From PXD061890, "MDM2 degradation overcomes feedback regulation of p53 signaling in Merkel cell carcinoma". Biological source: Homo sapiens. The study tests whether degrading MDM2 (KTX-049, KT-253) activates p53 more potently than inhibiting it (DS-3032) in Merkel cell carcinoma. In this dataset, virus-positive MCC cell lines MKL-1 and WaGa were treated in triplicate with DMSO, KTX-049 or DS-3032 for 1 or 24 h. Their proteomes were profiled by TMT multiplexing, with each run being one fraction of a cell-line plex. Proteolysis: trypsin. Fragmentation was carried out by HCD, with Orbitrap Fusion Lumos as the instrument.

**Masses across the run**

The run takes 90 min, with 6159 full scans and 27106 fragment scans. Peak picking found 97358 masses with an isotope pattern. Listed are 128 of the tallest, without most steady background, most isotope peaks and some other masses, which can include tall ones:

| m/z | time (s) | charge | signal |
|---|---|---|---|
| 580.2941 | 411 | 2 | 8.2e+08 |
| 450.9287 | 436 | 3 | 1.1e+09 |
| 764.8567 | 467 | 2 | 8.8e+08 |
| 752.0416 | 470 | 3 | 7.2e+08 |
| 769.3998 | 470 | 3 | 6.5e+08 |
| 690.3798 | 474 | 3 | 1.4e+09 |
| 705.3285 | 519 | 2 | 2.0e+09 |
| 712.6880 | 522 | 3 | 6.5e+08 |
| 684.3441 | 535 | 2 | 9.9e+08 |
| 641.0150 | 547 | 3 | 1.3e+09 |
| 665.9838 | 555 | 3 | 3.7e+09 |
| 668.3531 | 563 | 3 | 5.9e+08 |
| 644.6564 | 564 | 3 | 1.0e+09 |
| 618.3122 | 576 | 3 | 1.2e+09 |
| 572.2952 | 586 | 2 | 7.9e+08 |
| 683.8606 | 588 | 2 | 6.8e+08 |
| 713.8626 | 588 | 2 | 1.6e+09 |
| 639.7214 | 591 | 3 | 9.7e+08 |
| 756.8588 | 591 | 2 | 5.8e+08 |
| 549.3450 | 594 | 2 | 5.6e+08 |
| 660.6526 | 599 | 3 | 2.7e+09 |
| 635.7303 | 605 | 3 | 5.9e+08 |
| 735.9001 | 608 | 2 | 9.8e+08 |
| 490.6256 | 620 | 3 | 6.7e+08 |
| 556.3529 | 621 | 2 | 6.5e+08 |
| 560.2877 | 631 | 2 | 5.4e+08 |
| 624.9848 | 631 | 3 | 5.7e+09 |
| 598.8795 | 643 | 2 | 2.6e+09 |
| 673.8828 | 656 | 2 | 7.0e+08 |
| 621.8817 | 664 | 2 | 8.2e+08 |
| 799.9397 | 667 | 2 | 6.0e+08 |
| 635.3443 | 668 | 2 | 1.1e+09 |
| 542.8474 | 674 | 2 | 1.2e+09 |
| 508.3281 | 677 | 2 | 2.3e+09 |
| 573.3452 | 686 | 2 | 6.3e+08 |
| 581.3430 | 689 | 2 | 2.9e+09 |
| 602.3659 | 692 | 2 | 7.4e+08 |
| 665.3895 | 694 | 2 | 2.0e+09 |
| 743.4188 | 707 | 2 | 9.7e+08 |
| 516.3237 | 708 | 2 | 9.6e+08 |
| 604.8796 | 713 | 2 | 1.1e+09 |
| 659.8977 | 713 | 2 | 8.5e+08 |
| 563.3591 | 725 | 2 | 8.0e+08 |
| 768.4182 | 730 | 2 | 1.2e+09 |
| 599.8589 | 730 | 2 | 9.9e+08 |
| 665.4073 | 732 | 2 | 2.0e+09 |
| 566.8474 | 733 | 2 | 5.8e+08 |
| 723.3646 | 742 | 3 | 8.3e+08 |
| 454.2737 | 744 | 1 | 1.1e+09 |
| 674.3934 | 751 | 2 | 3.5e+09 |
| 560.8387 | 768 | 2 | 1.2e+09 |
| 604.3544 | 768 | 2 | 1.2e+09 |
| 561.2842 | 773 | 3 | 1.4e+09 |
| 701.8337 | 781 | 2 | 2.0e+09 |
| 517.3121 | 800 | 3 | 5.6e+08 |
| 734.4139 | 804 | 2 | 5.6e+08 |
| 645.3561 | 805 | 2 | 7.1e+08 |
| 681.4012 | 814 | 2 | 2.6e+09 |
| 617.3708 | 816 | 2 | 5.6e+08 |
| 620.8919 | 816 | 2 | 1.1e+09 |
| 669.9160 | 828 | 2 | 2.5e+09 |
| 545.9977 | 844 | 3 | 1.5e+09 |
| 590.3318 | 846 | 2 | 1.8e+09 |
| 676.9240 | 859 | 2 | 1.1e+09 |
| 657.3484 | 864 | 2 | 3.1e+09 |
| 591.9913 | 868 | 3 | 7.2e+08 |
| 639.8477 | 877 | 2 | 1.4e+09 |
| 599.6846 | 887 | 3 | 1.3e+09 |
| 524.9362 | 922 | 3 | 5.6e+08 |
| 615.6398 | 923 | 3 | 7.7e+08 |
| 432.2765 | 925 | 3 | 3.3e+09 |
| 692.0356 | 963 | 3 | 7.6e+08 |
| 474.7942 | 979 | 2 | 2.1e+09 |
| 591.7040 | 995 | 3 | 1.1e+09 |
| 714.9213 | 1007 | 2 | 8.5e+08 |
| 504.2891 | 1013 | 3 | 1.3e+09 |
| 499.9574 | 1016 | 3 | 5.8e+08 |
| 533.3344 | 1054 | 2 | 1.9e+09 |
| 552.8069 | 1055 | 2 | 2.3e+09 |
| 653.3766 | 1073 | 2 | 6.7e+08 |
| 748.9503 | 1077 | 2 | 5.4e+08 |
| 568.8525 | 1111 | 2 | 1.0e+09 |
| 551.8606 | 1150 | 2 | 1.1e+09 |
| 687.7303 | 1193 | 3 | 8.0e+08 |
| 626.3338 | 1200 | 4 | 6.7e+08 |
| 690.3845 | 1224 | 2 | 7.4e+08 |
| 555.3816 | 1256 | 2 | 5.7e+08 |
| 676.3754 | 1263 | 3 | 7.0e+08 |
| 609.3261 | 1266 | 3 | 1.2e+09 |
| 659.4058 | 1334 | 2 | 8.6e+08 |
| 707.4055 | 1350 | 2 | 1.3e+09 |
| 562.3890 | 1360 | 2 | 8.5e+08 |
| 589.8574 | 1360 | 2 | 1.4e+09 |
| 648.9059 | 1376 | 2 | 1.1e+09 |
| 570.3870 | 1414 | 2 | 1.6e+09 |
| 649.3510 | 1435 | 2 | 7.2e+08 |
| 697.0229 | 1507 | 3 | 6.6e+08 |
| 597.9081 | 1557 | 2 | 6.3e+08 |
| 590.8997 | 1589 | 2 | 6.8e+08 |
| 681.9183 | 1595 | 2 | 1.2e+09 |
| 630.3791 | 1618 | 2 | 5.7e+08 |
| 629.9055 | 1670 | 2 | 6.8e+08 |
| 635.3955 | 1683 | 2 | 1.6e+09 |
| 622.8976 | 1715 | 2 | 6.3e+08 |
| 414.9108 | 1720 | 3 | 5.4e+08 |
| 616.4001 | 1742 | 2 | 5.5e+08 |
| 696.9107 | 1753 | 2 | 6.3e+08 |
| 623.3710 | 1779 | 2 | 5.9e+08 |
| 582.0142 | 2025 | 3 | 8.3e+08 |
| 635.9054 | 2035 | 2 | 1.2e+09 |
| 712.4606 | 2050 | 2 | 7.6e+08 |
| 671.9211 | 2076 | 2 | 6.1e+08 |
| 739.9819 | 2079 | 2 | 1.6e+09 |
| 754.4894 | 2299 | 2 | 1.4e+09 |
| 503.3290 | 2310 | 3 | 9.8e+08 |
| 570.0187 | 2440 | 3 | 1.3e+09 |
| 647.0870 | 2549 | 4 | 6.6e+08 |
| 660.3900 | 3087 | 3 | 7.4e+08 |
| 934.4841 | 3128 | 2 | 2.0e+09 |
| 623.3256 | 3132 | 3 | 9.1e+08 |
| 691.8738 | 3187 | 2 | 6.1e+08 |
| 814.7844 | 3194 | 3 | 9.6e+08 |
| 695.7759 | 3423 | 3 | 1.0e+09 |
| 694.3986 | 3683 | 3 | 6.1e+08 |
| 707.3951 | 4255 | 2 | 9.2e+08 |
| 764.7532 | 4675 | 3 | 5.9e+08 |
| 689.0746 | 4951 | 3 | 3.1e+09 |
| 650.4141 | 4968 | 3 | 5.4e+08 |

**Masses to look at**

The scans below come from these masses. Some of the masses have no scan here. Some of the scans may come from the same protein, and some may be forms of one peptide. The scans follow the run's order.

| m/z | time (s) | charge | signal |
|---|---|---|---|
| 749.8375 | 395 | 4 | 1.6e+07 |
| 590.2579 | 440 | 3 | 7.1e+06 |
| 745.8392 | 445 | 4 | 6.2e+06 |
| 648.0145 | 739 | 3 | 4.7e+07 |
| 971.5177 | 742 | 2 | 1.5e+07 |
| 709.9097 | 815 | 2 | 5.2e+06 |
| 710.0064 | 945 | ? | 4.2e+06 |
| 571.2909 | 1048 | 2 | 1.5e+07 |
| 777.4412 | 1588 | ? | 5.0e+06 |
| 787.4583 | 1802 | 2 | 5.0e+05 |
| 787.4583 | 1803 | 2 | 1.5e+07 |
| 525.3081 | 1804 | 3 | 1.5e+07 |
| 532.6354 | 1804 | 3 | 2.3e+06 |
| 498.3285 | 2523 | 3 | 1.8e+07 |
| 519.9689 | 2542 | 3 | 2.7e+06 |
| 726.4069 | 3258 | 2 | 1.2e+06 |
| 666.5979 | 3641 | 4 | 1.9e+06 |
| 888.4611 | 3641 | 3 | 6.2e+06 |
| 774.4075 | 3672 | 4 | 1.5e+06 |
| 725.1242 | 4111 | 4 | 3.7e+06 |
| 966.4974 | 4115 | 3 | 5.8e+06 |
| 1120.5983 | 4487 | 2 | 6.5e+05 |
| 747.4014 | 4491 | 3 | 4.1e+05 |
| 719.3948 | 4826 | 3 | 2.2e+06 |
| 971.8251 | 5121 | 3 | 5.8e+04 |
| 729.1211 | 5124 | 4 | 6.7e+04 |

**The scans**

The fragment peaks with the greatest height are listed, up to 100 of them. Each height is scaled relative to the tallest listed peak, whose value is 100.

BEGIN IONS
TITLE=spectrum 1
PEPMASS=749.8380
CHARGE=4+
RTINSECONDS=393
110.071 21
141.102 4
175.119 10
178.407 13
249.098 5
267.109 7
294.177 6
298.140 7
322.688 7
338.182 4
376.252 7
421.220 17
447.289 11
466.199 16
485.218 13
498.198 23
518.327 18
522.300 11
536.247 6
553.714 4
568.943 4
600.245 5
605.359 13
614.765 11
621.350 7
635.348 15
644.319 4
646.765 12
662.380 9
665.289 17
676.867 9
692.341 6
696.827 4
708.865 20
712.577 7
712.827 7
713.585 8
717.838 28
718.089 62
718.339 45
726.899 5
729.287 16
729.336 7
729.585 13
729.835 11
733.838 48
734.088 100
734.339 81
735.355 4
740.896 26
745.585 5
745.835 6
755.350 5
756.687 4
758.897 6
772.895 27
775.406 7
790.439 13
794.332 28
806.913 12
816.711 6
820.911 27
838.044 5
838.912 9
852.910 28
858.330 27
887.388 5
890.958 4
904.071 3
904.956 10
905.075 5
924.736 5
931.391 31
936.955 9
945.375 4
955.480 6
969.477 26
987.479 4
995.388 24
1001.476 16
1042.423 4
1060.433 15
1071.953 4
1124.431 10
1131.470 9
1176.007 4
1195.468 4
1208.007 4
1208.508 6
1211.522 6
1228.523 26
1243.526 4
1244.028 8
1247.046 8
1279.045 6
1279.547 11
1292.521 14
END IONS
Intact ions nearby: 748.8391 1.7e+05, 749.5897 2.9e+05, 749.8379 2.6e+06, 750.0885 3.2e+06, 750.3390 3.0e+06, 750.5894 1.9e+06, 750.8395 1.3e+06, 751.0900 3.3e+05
Fragment ions:
- 175.119: y1
- 338.182: y2
- 485.218: y3
- 600.245: y4
- 729.287: y5
- 858.330: y6
- 995.388: y7
- 498.198: y7++
- 1124.431: y8
- 1195.468: y9
- 1292.521: y10
- 646.765: y10++
- 376.252: b1
- 447.289: b2
- 518.327: b3
- 605.359: b4
- 662.380: b5
- 790.439: b6
- 522.300: b8++
- 635.348: b10++
- 708.865: b11++
- 772.895: b12++
- 852.910: b13++
- 936.955: b15++
- 1001.476: b16++
- 756.687: b18+++
- 838.044: b20+++
- 421.220: y3-CH4SO
- 536.247: y4-CH4SO
- 665.289: y5-CH4SO
- 794.332: y6-CH4SO
- 931.391: y7-CH4SO
- 466.199: y7-CH4SO++
- 1060.433: y8-CH4SO
- 553.714: y8-H2O++
- 1131.470: y9-CH4SO
- 1228.523: y10-CH4SO
- 614.765: y10-CH4SO++
- 733.838: parent-CH4SO++++
- 745.585: parent-NH3++++
- 298.140: int. PAE
- 755.350: int. PRPEM(+15.99)Q
- 110.071: imm H
- 734.088: parent-CH4SO++++ isotope
- 734.339: parent-CH4SO++++ 2nd isotope
- 745.835: parent-NH3++++ isotope
Possible identities:
- (+304.21)-AAASGQPRPEM(+15.99)QC(+57.02)PAEHEEDM(+15.99)YR - near certain
From: Ubiquitin thioesterase otulin (OTULIN, Q96BN8)

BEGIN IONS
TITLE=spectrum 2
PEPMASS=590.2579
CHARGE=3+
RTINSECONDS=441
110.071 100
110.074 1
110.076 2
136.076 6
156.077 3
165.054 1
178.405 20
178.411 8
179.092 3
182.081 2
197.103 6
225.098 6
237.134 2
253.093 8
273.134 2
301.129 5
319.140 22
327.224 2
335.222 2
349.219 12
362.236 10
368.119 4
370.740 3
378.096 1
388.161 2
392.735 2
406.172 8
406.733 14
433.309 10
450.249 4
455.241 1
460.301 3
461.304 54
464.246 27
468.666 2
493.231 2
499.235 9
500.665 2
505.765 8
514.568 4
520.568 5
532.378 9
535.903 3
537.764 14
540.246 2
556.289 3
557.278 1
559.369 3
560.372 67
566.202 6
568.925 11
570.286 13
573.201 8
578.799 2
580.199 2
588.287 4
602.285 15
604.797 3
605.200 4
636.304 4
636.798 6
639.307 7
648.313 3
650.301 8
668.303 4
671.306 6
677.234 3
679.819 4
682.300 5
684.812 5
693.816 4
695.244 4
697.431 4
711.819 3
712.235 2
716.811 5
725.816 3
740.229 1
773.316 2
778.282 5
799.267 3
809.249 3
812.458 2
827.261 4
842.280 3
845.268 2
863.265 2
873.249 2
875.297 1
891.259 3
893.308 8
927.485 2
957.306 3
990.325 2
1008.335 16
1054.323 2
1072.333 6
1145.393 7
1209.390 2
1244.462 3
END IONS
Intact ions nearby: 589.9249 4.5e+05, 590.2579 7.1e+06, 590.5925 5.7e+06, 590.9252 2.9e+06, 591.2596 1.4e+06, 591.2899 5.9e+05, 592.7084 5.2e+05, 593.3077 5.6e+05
Fragment ions:
- 182.081: y1
- 319.140: y2
- 406.172: y3
- 566.202: y4
- 695.244: y5
- 842.280: y6
- 957.306: y7
- 1072.333: y8
- 1209.390: y9
- 605.200: y9++
- 362.236: b1
- 461.304: b2
- 560.372: b3
- 697.431: b4
- 349.219: b4++
- 812.458: b5
- 406.733: b5++
- 927.485: b6
- 464.246: b6++
- 537.764: b7++
- 602.285: b8++
- 682.300: b9++
- 725.816: b10++
- 301.129: y2-H2O
- 388.161: y3-H2O
- 677.234: y5-H2O
- 778.282: y6-CH4SO
- 893.308: y7-CH4SO
- 1008.335: y8-CH4SO
- 1054.323: y8-H2O
- 1145.393: y9-CH4SO
- 573.201: y9-CH4SO++
- 1244.462: y10-CH4SO
- 455.241: b6-H2O++
- 716.811: b10-H2O++
- 433.309: a2
- 532.378: a3
- 568.925: parent-CH4SO+++
- 197.103: int. SH-CO
- 225.098: int. SH
- 237.134: int. VH
- 253.093: int. HD
- 368.119: int. HDD
- 378.096: int. DDM(+15.99)
- 110.071: imm H
- 136.076: imm Y
Possible identities:
- (+304.21)-GVVHDDM(+15.99)EC(+57.02)SHY - near certain
From: Methionine aminopeptidase 2 (METAP2, P50579)

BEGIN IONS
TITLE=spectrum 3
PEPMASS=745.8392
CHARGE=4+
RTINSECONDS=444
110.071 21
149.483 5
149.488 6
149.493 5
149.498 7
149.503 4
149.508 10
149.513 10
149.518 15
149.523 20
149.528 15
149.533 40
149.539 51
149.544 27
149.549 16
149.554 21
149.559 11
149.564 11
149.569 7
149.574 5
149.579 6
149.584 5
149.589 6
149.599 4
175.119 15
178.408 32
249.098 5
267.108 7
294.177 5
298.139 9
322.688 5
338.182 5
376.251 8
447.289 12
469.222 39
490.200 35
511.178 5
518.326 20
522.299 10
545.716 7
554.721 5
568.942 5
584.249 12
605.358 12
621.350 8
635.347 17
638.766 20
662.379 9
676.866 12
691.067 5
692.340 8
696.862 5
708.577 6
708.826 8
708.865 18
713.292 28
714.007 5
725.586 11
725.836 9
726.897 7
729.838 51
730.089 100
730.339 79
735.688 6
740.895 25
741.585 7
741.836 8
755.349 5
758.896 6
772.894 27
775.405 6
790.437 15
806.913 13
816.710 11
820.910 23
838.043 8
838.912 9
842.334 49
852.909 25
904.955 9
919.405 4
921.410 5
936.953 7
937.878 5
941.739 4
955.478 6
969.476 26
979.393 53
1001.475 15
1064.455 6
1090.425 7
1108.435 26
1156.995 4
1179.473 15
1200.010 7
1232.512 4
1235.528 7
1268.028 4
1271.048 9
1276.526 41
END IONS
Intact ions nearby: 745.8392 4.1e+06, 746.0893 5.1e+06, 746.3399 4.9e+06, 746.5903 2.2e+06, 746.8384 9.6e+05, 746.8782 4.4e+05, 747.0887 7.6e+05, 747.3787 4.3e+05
Against scan 1, the neutral mass is about 16.00 Da lighter. The peaks in common include scan 1's b11++, b12++, b13++, b15++, b16++, b20+++, y1 and y2. Moved by the same mass: that scan's y3 to 469.222, y4 to 584.249, y5 to 713.292, y6 to 842.334, y7 to 979.393.
Fragment ions:
- 175.119: y1
- 338.182: y2
- 469.222: y3
- 584.249: y4
- 713.292: y5
- 842.334: y6
- 979.393: y7
- 490.200: y7++
- 1108.435: y8
- 554.721: y8++
- 1179.473: y9
- 1276.526: y10
- 638.766: y10++
- 376.251: b1
- 447.289: b2
- 518.326: b3
- 605.358: b4
- 662.379: b5
- 790.437: b6
- 522.299: b8++
- 635.347: b10++
- 708.865: b11++
- 772.894: b12++
- 852.909: b13++
- 936.953: b15++
- 1001.475: b16++
- 838.043: b20+++
- 1090.425: y8-H2O
- 545.716: y8-H2O++
- 729.838: parent-CH4SO++++
- 741.585: parent-NH3++++
- 298.139: int. PAE
- 511.178: int. HEED
- 755.349: int. PRPEM(+15.99)Q
- 110.071: imm H
- 730.089: parent-CH4SO++++ isotope
- 730.339: parent-CH4SO++++ 2nd isotope
- 741.836: parent-NH3++++ isotope
Possible identities:
- (+304.21)-AAASGQPRPEM(+15.99)QC(+57.02)PAEHEEDMYR - near certain
From: Ubiquitin thioesterase otulin (OTULIN, Q96BN8)

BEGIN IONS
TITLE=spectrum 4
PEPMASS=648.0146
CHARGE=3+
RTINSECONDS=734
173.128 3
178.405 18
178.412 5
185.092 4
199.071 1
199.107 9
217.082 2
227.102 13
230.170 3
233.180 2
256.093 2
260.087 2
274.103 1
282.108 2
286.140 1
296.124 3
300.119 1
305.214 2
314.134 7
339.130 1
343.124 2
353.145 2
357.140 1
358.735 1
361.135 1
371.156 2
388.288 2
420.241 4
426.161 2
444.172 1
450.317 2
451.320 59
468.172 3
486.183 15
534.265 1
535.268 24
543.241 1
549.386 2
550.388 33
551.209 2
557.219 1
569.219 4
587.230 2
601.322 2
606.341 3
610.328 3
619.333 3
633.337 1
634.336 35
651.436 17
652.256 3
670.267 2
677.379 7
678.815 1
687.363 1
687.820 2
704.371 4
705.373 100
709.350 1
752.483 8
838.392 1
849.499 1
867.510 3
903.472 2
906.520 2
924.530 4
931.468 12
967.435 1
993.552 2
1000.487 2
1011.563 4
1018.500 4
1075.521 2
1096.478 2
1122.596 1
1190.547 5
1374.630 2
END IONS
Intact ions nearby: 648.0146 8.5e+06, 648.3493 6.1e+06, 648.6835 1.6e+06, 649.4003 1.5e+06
Fragment ions:
- 451.320: y1
- 550.388: y2
- 651.436: y3
- 752.483: y4
- 867.510: y5
- 924.530: y6
- 1011.563: y7
- 619.333: y9++
- 420.241: b1
- 535.268: b2
- 634.336: b3
- 705.373: b4
- 931.468: b6
- 1018.500: b7
- 1075.521: b8
- 1190.547: b9
- 849.499: y5-H2O
- 906.520: y6-H2O
- 993.552: y7-H2O
- 1122.596: y8-H2O
- 610.328: y9-H2O++
- 687.363: b4-H2O
- 1000.487: b7-H2O
- 1374.630: b11-H2O
- 606.341: a3
- 677.379: a4
- 903.472: a6
- 199.071: int. ES-H2O
- 199.107: int. PE-CO
- 217.082: int. ES
- 227.102: int. PE
- 256.093: int. ESG-H2O
- 260.087: int. SGD
- 274.103: int. ESG
- 286.140: int. DVA
- 296.124: int. PES-H2O
- 314.134: int. PES
- 361.135: int. SGDT
- 371.156: int. PESG
- 486.183: int. PESGD
- 587.230: int. PESGDT
- 305.214: tag ion
Possible identities:
- (+304.21)-DDVAPESGDTTVK(+304.21) - near certain
From: Ribosomal L1 domain-containing protein 1 (RSL1D1, O76021)

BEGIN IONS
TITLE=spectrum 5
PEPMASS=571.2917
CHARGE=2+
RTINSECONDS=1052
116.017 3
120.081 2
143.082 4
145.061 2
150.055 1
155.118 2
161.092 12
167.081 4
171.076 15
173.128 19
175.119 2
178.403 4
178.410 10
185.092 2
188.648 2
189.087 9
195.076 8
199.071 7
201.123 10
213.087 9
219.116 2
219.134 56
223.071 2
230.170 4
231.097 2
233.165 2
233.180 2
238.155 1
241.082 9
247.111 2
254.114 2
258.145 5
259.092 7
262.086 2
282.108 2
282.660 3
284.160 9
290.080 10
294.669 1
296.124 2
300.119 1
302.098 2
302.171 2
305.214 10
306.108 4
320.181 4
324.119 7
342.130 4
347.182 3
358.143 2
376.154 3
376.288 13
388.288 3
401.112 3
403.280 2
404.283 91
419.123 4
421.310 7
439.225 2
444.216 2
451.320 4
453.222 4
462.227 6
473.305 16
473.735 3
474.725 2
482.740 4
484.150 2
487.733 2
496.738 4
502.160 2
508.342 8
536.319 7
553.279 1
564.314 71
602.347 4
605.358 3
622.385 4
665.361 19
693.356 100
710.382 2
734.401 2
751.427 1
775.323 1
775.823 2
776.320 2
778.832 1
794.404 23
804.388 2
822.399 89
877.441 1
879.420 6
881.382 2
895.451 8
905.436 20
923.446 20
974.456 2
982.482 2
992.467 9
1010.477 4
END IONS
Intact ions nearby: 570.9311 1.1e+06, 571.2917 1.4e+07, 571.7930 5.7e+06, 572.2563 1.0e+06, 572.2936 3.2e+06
Fragment ions:
- 219.134: y2
- 320.181: y3
- 404.283: b1
- 564.314: b2
- 693.356: b3
- 822.399: b4
- 923.446: b5
- 1010.477: b6
- 201.123: y2-H2O
- 302.171: y3-H2O
- 804.388: b4-H2O
- 905.436: b5-H2O
- 992.467: b6-H2O
- 376.288: a1
- 536.319: a2
- 665.361: a3
- 794.404: a4
- 895.451: a5
- 982.482: a6
- 161.092: int. TS-CO
- 171.076: int. TS-H2O
- 189.087: int. TS
- 213.087: int. ET-H2O
- 231.097: int. ET
- 241.082: int. EE-H2O
- 259.092: int. EE
- 262.086: int. C(+57.02)E-CO
- 290.080: int. C(+57.02)E
- 401.112: int. C(+57.02)EE-H2O
- 419.123: int. C(+57.02)EE
- 305.214: tag ion
Possible identities:
- (+304.21)-VC(+57.02)EETSL - near certain
From: Ubiquitin thioesterase otulin (OTULIN, Q96BN8)

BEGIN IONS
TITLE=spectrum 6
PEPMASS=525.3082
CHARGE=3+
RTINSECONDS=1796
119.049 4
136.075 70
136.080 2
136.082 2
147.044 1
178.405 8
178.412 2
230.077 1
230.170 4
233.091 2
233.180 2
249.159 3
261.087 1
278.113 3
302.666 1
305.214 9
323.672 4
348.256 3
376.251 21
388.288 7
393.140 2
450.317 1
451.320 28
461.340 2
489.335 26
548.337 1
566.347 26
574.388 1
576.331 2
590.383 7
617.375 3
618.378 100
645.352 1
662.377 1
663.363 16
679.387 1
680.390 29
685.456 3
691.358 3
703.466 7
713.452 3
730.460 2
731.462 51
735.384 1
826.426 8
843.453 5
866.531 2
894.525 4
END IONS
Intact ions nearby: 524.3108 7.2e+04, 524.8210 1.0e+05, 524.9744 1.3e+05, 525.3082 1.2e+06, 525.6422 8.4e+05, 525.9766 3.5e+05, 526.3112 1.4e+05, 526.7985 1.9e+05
Fragment ions:
- 451.320: y1
- 566.347: y2
- 680.390: y3
- 843.453: y4
- 376.251: b1
- 489.335: b2
- 618.378: b3
- 731.462: b4
- 894.525: b5
- 548.337: y2-H2O
- 662.377: y3-H2O
- 663.363: y3-NH3
- 826.426: y4-NH3
- 713.452: b4-H2O
- 348.256: a1
- 461.340: a2
- 590.383: a3
- 703.466: a4
- 866.531: a5
- 230.077: int. ND
- 278.113: int. YN
- 393.140: int. YND
- 136.075: imm Y
- 305.214: tag ion
Possible identities:
- (+304.21)-AIELYNDK(+304.21) - near certain
From: Ubiquitin thioesterase otulin (OTULIN, Q96BN8)

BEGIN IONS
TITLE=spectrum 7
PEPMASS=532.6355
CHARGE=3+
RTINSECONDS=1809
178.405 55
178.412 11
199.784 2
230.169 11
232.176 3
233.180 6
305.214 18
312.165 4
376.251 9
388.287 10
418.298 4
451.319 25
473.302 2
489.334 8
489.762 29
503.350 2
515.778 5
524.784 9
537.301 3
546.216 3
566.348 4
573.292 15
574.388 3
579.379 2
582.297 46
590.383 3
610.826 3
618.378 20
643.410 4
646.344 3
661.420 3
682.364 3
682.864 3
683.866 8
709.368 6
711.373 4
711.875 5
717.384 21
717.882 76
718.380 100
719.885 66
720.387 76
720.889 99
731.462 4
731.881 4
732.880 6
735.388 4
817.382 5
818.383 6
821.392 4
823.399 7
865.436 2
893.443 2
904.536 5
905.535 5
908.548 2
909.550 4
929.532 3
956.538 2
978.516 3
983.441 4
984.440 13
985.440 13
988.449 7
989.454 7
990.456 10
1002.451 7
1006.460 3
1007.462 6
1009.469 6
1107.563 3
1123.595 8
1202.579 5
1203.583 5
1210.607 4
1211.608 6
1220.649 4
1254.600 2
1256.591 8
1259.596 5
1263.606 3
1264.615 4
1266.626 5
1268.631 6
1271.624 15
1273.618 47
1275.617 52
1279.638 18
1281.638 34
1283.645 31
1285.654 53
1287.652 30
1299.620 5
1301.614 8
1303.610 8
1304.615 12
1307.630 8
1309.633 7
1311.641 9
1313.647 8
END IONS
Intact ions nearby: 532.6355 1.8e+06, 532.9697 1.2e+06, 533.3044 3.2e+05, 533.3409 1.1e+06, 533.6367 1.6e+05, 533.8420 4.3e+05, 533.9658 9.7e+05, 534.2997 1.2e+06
Fragment ions:
- 451.319: y1
- 865.436: y4
- 978.516: y5
- 489.762: y5++
- 1107.563: y6
- 1220.649: y7
- 610.826: y7++
- 376.251: b1
- 489.334: b2
- 618.378: b3
- 731.462: b4
- 590.383: a3
- 305.214: tag ion
Possible identities:
- (+304.21)-AIELYNDK(+304.21) plus a sodium ion in place of a proton (+21.982 Da), site not determined - toss-up
From: Ubiquitin thioesterase otulin (OTULIN, Q96BN8), if the peptide is right

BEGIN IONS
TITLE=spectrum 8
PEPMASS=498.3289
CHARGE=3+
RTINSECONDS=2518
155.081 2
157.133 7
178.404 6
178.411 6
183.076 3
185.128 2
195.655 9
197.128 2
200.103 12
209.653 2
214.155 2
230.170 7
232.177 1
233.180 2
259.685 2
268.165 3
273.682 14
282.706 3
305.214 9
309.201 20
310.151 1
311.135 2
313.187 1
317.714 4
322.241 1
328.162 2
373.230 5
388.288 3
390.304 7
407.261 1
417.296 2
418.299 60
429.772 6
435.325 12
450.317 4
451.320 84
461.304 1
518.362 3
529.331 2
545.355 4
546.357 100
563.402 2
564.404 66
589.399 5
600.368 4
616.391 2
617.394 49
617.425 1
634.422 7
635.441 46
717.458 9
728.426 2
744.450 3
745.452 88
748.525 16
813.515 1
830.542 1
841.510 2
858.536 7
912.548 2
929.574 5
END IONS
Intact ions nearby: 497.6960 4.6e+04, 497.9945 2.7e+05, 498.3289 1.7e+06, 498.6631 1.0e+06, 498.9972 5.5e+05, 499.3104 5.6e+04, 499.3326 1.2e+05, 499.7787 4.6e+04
Fragment ions:
- 451.320: y1
- 564.404: y2
- 282.706: y2++
- 635.441: y3
- 748.525: y4
- 418.299: b1
- 546.357: b2
- 617.394: b3
- 745.452: b4
- 858.536: b5
- 929.574: b6
- 529.331: b2-NH3
- 600.368: b3-NH3
- 728.426: b4-NH3
- 841.510: b5-NH3
- 912.548: b6-NH3
- 390.304: a1
- 518.362: a2
- 589.399: a3
- 717.458: a4
- 830.542: a5
- 157.133: int. LA-CO
- 185.128: int. LA
- 200.103: int. QA
- 313.187: int. AQL
- 328.162: int. QAQ
- 305.214: tag ion
Possible identities:
- (+304.21)-IQAQLALK(+304.21) - near certain
From: U4/U6 small nuclear ribonucleoprotein Prp3 (PRPF3, O43395)

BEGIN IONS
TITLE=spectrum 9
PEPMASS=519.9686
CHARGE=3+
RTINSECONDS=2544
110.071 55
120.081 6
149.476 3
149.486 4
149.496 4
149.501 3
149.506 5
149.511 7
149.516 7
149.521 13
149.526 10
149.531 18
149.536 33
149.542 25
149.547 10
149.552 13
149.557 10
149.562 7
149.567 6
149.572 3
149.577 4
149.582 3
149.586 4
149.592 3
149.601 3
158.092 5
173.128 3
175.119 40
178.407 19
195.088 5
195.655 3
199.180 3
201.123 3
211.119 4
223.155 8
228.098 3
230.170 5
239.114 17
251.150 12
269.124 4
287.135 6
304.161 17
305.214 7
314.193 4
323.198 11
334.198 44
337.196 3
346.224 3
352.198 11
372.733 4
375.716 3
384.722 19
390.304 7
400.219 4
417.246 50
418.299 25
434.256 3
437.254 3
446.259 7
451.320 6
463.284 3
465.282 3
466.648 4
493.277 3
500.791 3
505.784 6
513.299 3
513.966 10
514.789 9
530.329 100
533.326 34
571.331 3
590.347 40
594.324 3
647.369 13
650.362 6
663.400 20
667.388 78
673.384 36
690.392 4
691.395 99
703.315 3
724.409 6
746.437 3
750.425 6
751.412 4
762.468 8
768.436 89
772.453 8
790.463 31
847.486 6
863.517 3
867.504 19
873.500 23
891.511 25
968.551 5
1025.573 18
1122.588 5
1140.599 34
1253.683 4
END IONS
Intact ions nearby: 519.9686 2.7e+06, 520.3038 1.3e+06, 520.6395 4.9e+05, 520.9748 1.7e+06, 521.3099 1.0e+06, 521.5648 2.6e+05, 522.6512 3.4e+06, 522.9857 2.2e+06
Fragment ions:
- 175.119: y1
- 304.161: y2
- 417.246: y3
- 530.329: y4
- 667.388: y5
- 334.198: y5++
- 768.436: y6
- 384.722: y6++
- 867.504: y7
- 434.256: y7++
- 968.551: y8
- 1025.573: y9
- 1140.599: y10
- 418.299: b1
- 533.326: b2
- 590.347: b3
- 691.395: b4
- 790.463: b5
- 891.511: b6
- 514.789: b7++
- 571.331: b8++
- 158.092: y1-NH3
- 287.135: y2-NH3
- 400.219: y3-NH3
- 650.362: y5-NH3
- 750.425: y6-H2O
- 751.412: y6-NH3
- 375.716: y6-H2O++
- 1122.588: y10-H2O
- 673.384: b4-H2O
- 772.453: b5-H2O
- 873.500: b6-H2O
- 505.784: b7-H2O++
- 390.304: a1
- 663.400: a4
- 762.468: a5
- 863.517: a6
- 513.966: parent-H2O+++
- 173.128: int. TV-CO
- 201.123: int. TV
- 211.119: int. TH-CO
- 223.155: int. HL-CO
- 239.114: int. TH
- 251.150: int. HL
- 352.198: int. THL
- 465.282: int. THLL
- 493.277: int. HLLE
- 110.071: imm H
- 305.214: tag ion
Possible identities:
- (+304.21)-IDGTVTHLLER - near certain
From: DNA excision repair protein ERCC-6-like (ERCC6L, Q2NKX8)

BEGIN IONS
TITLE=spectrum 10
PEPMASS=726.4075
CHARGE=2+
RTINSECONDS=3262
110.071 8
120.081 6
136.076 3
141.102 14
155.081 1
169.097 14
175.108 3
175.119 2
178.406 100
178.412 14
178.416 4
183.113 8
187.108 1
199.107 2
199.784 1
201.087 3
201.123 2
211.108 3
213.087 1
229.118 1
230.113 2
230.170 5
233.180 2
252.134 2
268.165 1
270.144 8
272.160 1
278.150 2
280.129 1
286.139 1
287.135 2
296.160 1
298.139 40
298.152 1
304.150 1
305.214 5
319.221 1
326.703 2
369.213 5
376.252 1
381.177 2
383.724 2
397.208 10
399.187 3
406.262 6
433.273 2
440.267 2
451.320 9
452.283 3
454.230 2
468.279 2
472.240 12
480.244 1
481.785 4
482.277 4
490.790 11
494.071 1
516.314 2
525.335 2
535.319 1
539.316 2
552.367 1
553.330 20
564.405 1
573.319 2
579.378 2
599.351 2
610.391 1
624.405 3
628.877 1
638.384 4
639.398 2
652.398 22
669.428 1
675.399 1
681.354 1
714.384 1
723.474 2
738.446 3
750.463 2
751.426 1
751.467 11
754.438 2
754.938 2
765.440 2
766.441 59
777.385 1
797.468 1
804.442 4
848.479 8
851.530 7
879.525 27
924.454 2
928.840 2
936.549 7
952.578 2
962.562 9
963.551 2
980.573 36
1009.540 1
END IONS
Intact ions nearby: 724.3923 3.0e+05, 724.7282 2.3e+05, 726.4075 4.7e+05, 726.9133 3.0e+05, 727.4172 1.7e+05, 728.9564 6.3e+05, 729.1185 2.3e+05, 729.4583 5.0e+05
Fragment ions:
- 175.108: y2
- 304.150: y3
- 472.240: y5
- 406.262: b1
- 553.330: b2
- 652.398: b3
- 766.441: b4
- 879.525: b5
- 980.573: b6
- 286.139: y3-H2O
- 454.230: y5-H2O
- 535.319: b2-H2O
- 962.562: b6-H2O
- 963.551: b6-NH3
- 525.335: a2
- 624.405: a3
- 738.446: a4
- 851.530: a5
- 952.578: a6
- 252.134: int. TPA-H2O
- 270.144: int. TPA
- 280.129: int. PAE-H2O
- 298.139: int. PAE
- 397.208: int. PAEV
- 399.187: int. TPAE
- 120.081: imm F
- 305.214: tag ion
Possible identities:
- (+304.21)-TFVNITPAEVG - near certain
From: Profilin-1 (PFN1, P07737)

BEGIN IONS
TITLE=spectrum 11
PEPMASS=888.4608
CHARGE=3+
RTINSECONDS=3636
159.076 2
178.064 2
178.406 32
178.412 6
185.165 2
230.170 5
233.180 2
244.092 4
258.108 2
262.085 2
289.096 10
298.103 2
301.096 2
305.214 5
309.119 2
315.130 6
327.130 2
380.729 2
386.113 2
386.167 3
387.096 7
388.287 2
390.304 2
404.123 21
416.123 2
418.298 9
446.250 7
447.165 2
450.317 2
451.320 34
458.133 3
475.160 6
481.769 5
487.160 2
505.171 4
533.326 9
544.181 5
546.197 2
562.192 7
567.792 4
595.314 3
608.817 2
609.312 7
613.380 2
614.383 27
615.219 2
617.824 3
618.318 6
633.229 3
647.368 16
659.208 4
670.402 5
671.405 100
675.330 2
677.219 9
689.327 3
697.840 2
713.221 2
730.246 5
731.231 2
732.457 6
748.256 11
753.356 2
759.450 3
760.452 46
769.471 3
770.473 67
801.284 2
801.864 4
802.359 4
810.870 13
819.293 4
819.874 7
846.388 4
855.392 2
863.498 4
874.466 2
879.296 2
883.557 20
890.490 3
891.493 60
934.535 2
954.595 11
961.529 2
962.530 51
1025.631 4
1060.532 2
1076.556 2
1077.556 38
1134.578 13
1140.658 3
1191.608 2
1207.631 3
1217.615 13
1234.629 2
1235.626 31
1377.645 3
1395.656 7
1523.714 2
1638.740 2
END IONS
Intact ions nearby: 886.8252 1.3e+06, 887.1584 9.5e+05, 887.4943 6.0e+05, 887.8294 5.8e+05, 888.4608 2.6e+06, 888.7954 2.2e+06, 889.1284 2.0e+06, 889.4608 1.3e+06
Fragment ions:
- 451.320: y1
- 614.383: y2
- 671.405: y3
- 770.473: y4
- 883.557: y5
- 954.595: y6
- 1025.631: y7
- 1140.658: y8
- 418.298: b1
- 533.326: b2
- 647.368: b3
- 760.452: b4
- 891.493: b5
- 962.530: b6
- 1077.556: b7
- 1134.578: b8
- 1235.626: b9
- 1395.656: b10
- 1523.714: b11
- 1638.740: b12
- 874.466: b5-NH3
- 1060.532: b7-NH3
- 1217.615: b9-H2O
- 1377.645: b10-H2O
- 390.304: a1
- 732.457: a4
- 863.498: a5
- 934.535: a6
- 1207.631: a9
- 159.076: int. GT
- 244.092: int. QD
- 258.108: int. DAA
- 262.085: int. TC(+57.02)
- 289.096: int. C(+57.02)Q
- 315.130: int. QDA
- 386.167: int. QDAA
- 404.123: int. C(+57.02)QD
- 447.165: int. GTC(+57.02)Q
- 475.160: int. C(+57.02)QDA
- 505.171: int. TC(+57.02)QD
- 305.214: tag ion
Possible identities:
- (+304.21)-IDNLMADGTC(+57.02)QDAAIVGYK(+304.21) - near certain
From: Profilin-1 (PFN1, P07737)

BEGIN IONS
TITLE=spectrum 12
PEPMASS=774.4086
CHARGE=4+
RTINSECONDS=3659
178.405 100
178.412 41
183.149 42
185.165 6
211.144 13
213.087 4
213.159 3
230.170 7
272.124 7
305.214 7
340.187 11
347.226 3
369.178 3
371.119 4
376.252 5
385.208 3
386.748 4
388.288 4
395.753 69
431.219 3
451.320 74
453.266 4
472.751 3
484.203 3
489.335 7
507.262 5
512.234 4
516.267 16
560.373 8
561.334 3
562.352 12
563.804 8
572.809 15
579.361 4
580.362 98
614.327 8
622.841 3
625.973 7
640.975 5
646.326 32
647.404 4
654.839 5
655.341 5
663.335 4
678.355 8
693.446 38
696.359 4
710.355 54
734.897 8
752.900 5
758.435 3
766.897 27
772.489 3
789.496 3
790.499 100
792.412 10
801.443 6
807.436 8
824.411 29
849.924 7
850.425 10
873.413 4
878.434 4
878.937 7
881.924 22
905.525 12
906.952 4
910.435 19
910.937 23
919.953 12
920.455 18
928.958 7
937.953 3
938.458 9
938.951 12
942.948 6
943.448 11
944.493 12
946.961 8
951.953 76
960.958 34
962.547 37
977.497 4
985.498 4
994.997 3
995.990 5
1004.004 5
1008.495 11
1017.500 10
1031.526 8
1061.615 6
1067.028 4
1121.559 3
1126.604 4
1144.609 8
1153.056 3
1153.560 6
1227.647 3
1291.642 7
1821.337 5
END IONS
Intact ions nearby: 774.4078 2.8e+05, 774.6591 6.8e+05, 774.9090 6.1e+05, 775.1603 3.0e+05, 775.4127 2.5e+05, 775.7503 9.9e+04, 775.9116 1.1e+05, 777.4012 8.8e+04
Fragment ions:
- 451.320: y1
- 580.362: y2
- 693.446: y3
- 347.226: y3++
- 790.499: y4
- 395.753: y4++
- 905.525: y5
- 453.266: y5++
- 962.547: y6
- 1061.615: y7
- 376.252: b1
- 489.335: b2
- 560.373: b3
- 647.404: b4
- 807.436: b5
- 944.493: b6
- 472.751: b6++
- 1031.526: b7
- 516.267: b7++
- 1144.609: b8
- 572.809: b8++
- 1291.642: b9
- 646.326: b9++
- 710.355: b10++
- 766.897: b11++
- 824.411: b12++
- 881.924: b13++
- 910.435: b14++
- 960.958: b15++
- 1017.500: b16++
- 1067.028: b17++
- 1153.056: b19++
- 562.352: y2-H2O
- 772.489: y4-H2O
- 386.748: y4-H2O++
- 507.262: b7-H2O++
- 1126.604: b8-H2O
- 563.804: b8-H2O++
- 1227.647: b9-CH4SO
- 873.413: b13-NH3++
- 951.953: b15-H2O++
- 1008.495: b16-H2O++
- 183.149: int. PL-CO
- 185.165: int. LV-CO
- 211.144: int. PL
- 213.087: int. DP
- 213.159: int. LV
- 272.124: int. VGD
- 340.187: int. PLE
- 369.178: int. VGDP
- 385.208: int. LVGD
- 305.214: tag ion
- 910.937: b14++ isotope
- 1153.560: b19++ isotope
Possible identities:
- (+304.21)-ALASC(+57.02)HSLM(+15.99)QLDDGTLVGDPLEK(+304.21) - near certain
From: Endoplasmic reticulum transmembrane helix translocase (ATP13A1, Q9HD20)

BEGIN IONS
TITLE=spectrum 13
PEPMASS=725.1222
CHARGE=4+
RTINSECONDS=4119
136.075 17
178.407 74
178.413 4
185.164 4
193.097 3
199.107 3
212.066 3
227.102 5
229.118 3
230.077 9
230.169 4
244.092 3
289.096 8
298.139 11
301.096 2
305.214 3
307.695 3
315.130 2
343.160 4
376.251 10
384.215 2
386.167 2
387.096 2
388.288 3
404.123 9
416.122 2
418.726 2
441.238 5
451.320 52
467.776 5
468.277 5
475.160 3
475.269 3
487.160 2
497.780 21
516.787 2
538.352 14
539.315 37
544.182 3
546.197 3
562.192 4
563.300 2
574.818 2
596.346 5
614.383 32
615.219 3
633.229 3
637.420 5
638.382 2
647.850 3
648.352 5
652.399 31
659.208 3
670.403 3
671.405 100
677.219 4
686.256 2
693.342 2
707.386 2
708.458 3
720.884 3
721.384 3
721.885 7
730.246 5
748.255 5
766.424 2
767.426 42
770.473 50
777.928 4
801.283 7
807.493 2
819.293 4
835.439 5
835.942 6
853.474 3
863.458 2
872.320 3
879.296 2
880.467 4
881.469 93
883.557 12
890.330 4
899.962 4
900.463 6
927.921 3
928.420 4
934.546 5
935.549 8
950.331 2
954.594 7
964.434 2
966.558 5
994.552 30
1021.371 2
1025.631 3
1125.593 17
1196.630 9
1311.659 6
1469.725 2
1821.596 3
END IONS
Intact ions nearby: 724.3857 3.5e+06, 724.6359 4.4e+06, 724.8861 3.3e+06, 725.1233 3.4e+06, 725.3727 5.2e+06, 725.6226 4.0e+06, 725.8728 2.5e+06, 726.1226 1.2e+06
Against scan 11, the neutral mass is about 234.10 Da heavier. Shared peaks include that scan's y1, y2, y3, y4, y5, y6 and y7. Shifted by that mass: that scan's b1 to 652.399 (b3 here), b2 to 767.426 (b4 here), b3 to 881.469 (b5 here), b4 to 994.552 (b6 here), b5 to 1125.593 (b7 here).
Fragment ions:
- 451.320: y1
- 614.383: y2
- 307.695: y2++
- 671.405: y3
- 770.473: y4
- 883.557: y5
- 954.594: y6
- 1025.631: y7
- 376.251: b1
- 539.315: b2
- 652.399: b3
- 767.426: b4
- 881.469: b5
- 994.552: b6
- 1125.593: b7
- 1196.630: b8
- 1311.659: b9
- 1469.725: b11
- 863.458: b5-H2O
- 853.474: a5
- 966.558: a6
- 229.118: int. ID
- 230.077: int. DN
- 244.092: int. QD
- 289.096: int. C(+57.02)Q
- 315.130: int. QDA
- 343.160: int. IDN
- 386.167: int. QDAA
- 404.123: int. C(+57.02)QD
- 475.160: int. C(+57.02)QDA
- 136.075: imm Y
- 305.214: tag ion
Possible identities:
- (+304.21)-AYIDNLMADGTC(+57.02)QDAAIVGYK(+304.21) - near certain
From: Profilin-1 (PFN1, P07737)

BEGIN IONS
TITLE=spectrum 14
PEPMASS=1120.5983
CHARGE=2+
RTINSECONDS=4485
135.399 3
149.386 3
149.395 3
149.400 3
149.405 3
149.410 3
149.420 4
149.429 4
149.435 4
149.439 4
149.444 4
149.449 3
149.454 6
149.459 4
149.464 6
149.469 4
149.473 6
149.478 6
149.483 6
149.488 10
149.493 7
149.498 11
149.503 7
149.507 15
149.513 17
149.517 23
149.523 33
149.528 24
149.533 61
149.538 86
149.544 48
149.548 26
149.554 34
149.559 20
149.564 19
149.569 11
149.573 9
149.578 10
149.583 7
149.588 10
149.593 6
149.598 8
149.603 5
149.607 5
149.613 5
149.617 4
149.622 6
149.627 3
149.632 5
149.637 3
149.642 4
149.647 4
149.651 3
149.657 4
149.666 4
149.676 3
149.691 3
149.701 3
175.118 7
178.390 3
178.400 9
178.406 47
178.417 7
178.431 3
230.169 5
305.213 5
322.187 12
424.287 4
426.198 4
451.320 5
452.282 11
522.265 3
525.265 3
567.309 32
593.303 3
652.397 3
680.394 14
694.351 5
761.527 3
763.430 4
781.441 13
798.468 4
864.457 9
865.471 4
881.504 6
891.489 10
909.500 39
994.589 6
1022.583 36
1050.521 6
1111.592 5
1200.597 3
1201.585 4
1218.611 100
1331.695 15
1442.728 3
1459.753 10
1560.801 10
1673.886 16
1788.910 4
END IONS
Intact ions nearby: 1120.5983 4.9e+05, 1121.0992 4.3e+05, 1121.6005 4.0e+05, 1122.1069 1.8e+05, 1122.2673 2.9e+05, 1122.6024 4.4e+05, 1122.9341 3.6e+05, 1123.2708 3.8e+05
Fragment ions:
- 175.118: y1
- 322.187: y2
- 522.265: y4
- 593.303: y5
- 694.351: y6
- 864.457: y8
- 1050.521: y10
- 1218.611: y12
- 1331.695: y13
- 1459.753: y14
- 1560.801: y15
- 1673.886: y16
- 1788.910: y17
- 452.282: b1
- 567.309: b2
- 680.394: b3
- 781.441: b4
- 909.500: b5
- 1022.583: b6
- 1200.597: y12-H2O
- 1201.585: y12-NH3
- 1442.728: y14-NH3
- 763.430: b4-H2O
- 891.489: b5-H2O
- 424.287: a1
- 652.397: a3
- 881.504: a5
- 994.589: a6
- 1111.592: parent-H2O++
- 426.198: int. PAGEA
- 525.265: int. PAGEAV
- 305.213: tag ion
Possible identities:
- (+304.21)-FDLTQIPAGEAVTAAEFR - near certain
From: Bone morphogenetic protein 8A (BMP8A, Q7Z5Y6) (or a close relative)

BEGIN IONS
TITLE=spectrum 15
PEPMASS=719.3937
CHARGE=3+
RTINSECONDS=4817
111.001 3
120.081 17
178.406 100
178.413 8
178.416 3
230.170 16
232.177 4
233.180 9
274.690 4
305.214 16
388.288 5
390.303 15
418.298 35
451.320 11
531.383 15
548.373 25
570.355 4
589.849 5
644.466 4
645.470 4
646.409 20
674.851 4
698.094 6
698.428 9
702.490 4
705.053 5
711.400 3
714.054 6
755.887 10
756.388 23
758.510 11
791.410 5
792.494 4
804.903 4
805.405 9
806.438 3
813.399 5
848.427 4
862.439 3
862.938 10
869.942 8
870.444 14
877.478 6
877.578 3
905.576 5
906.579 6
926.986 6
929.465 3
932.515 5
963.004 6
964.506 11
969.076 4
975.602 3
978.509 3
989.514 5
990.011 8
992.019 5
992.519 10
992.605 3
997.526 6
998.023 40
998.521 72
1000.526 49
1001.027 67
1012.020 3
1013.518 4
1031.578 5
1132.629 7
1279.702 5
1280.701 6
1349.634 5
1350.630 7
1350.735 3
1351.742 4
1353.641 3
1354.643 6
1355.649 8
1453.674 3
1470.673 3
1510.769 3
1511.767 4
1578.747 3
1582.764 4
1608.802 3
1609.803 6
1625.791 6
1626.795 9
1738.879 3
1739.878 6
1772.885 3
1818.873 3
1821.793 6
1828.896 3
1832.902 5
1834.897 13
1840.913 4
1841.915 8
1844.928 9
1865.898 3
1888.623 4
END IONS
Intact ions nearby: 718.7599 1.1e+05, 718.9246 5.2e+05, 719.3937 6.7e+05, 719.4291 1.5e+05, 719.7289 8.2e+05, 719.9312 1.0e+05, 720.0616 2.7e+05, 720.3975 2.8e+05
Fragment ions: none made
Possible identities: no confident match

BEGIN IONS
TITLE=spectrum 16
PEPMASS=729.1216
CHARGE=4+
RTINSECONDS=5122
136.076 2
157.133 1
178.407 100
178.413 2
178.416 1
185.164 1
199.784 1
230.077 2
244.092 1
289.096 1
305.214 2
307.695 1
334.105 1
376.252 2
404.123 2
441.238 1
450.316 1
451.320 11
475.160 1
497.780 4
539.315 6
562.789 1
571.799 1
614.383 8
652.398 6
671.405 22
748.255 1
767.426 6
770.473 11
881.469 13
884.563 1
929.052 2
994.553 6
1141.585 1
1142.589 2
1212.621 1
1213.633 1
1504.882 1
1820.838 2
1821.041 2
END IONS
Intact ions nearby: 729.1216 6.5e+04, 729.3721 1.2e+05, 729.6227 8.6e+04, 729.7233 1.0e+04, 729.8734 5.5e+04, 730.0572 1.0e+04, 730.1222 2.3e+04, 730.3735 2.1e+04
Compared with scan 13, this peptide measures about 16.00 Da heavier. The peaks in common include scan 13's b4, b5, b6, y1, y2, y2++, y3 and y4. Moved by the same mass: scan 13's b7 to 1141.585, b8 to 1212.621.
Fragment ions:
- 451.320: y1
- 614.383: y2
- 307.695: y2++
- 671.405: y3
- 770.473: y4
- 376.252: b1
- 539.315: b2
- 652.398: b3
- 767.426: b4
- 881.469: b5
- 994.553: b6
- 1141.585: b7
- 1212.621: b8
- 230.077: int. DN
- 244.092: int. QD
- 289.096: int. C(+57.02)Q
- 334.105: int. M(+15.99)AD
- 404.123: int. C(+57.02)QD
- 475.160: int. C(+57.02)QDA
- 136.076: imm Y
- 305.214: tag ion
- 1213.633: b8 isotope
Possible identities:
- (+304.21)-AYIDNLM(+15.99)ADGTC(+57.02)QDAAIVGYK(+304.21) - near certain
From: Profilin-1 (PFN1, P07737)

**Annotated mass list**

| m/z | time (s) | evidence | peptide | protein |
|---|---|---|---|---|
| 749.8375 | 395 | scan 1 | (+304.21)-AAASGQPRPEM(+15.99)QC(+57.02)PAEHEEDM(+15.99)YR | OTULIN |
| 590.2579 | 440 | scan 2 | (+304.21)-GVVHDDM(+15.99)EC(+57.02)SHY | METAP2 |
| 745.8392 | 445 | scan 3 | (+304.21)-AAASGQPRPEM(+15.99)QC(+57.02)PAEHEEDMYR | OTULIN |
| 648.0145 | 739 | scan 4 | (+304.21)-DDVAPESGDTTVK(+304.21) | RSL1D1 |
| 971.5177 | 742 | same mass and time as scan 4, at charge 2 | (+304.21)-DDVAPESGDTTVK(+304.21) | RSL1D1 |
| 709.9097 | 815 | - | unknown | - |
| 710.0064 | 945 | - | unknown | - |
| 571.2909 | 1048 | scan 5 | (+304.21)-VC(+57.02)EETSL | OTULIN |
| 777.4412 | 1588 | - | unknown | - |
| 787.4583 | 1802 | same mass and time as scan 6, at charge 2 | (+304.21)-AIELYNDK(+304.21) | OTULIN |
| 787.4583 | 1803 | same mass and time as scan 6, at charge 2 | (+304.21)-AIELYNDK(+304.21) | OTULIN |
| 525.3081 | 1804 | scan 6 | (+304.21)-AIELYNDK(+304.21) | OTULIN |
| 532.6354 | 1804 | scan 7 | (+304.21)-AIELYNDK(+304.21), carrying a sodium ion in place of a proton (+21.982 Da) at an undetermined site (only a guess) | OTULIN, if the peptide is right |
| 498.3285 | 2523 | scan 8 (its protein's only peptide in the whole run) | (+304.21)-IQAQLALK(+304.21) | PRPF3 (rests on one peptide) |
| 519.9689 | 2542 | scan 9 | (+304.21)-IDGTVTHLLER | ERCC6L |
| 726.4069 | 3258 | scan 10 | (+304.21)-TFVNITPAEVG | PFN1 |
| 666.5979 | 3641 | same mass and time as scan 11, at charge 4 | (+304.21)-IDNLMADGTC(+57.02)QDAAIVGYK(+304.21) | PFN1 |
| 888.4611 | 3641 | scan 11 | (+304.21)-IDNLMADGTC(+57.02)QDAAIVGYK(+304.21) | PFN1 |
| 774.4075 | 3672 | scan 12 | (+304.21)-ALASC(+57.02)HSLM(+15.99)QLDDGTLVGDPLEK(+304.21) | ATP13A1 |
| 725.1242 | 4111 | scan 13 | (+304.21)-AYIDNLMADGTC(+57.02)QDAAIVGYK(+304.21) | PFN1 |
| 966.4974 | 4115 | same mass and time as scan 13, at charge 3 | (+304.21)-AYIDNLMADGTC(+57.02)QDAAIVGYK(+304.21) | PFN1 |
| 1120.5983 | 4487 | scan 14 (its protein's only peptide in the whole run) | (+304.21)-FDLTQIPAGEAVTAAEFR | BMP8A (or a close relative) (rests on one peptide) |
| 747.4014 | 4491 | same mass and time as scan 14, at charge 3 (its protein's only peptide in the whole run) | (+304.21)-FDLTQIPAGEAVTAAEFR | BMP8A (or a close relative) (rests on one peptide) |
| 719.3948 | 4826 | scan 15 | unknown | - |
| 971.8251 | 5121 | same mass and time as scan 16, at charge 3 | (+304.21)-AYIDNLM(+15.99)ADGTC(+57.02)QDAAIVGYK(+304.21) | PFN1 |
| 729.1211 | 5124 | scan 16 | (+304.21)-AYIDNLM(+15.99)ADGTC(+57.02)QDAAIVGYK(+304.21) | PFN1 |

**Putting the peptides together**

- Scans 1, 3, 5 and 6: 3 peptides of Ubiquitin thioesterase otulin (OTULIN, Q96BN8). These scans cover residues 35-57, 240-247 and 346-352 of its 352 residues. Scan 7 may belong here too.
- Scans 10, 11, 13 and 16: 3 peptides of Profilin-1 (PFN1, P07737). These scans cover residues 6-26 and 39-49 of its 140 residues.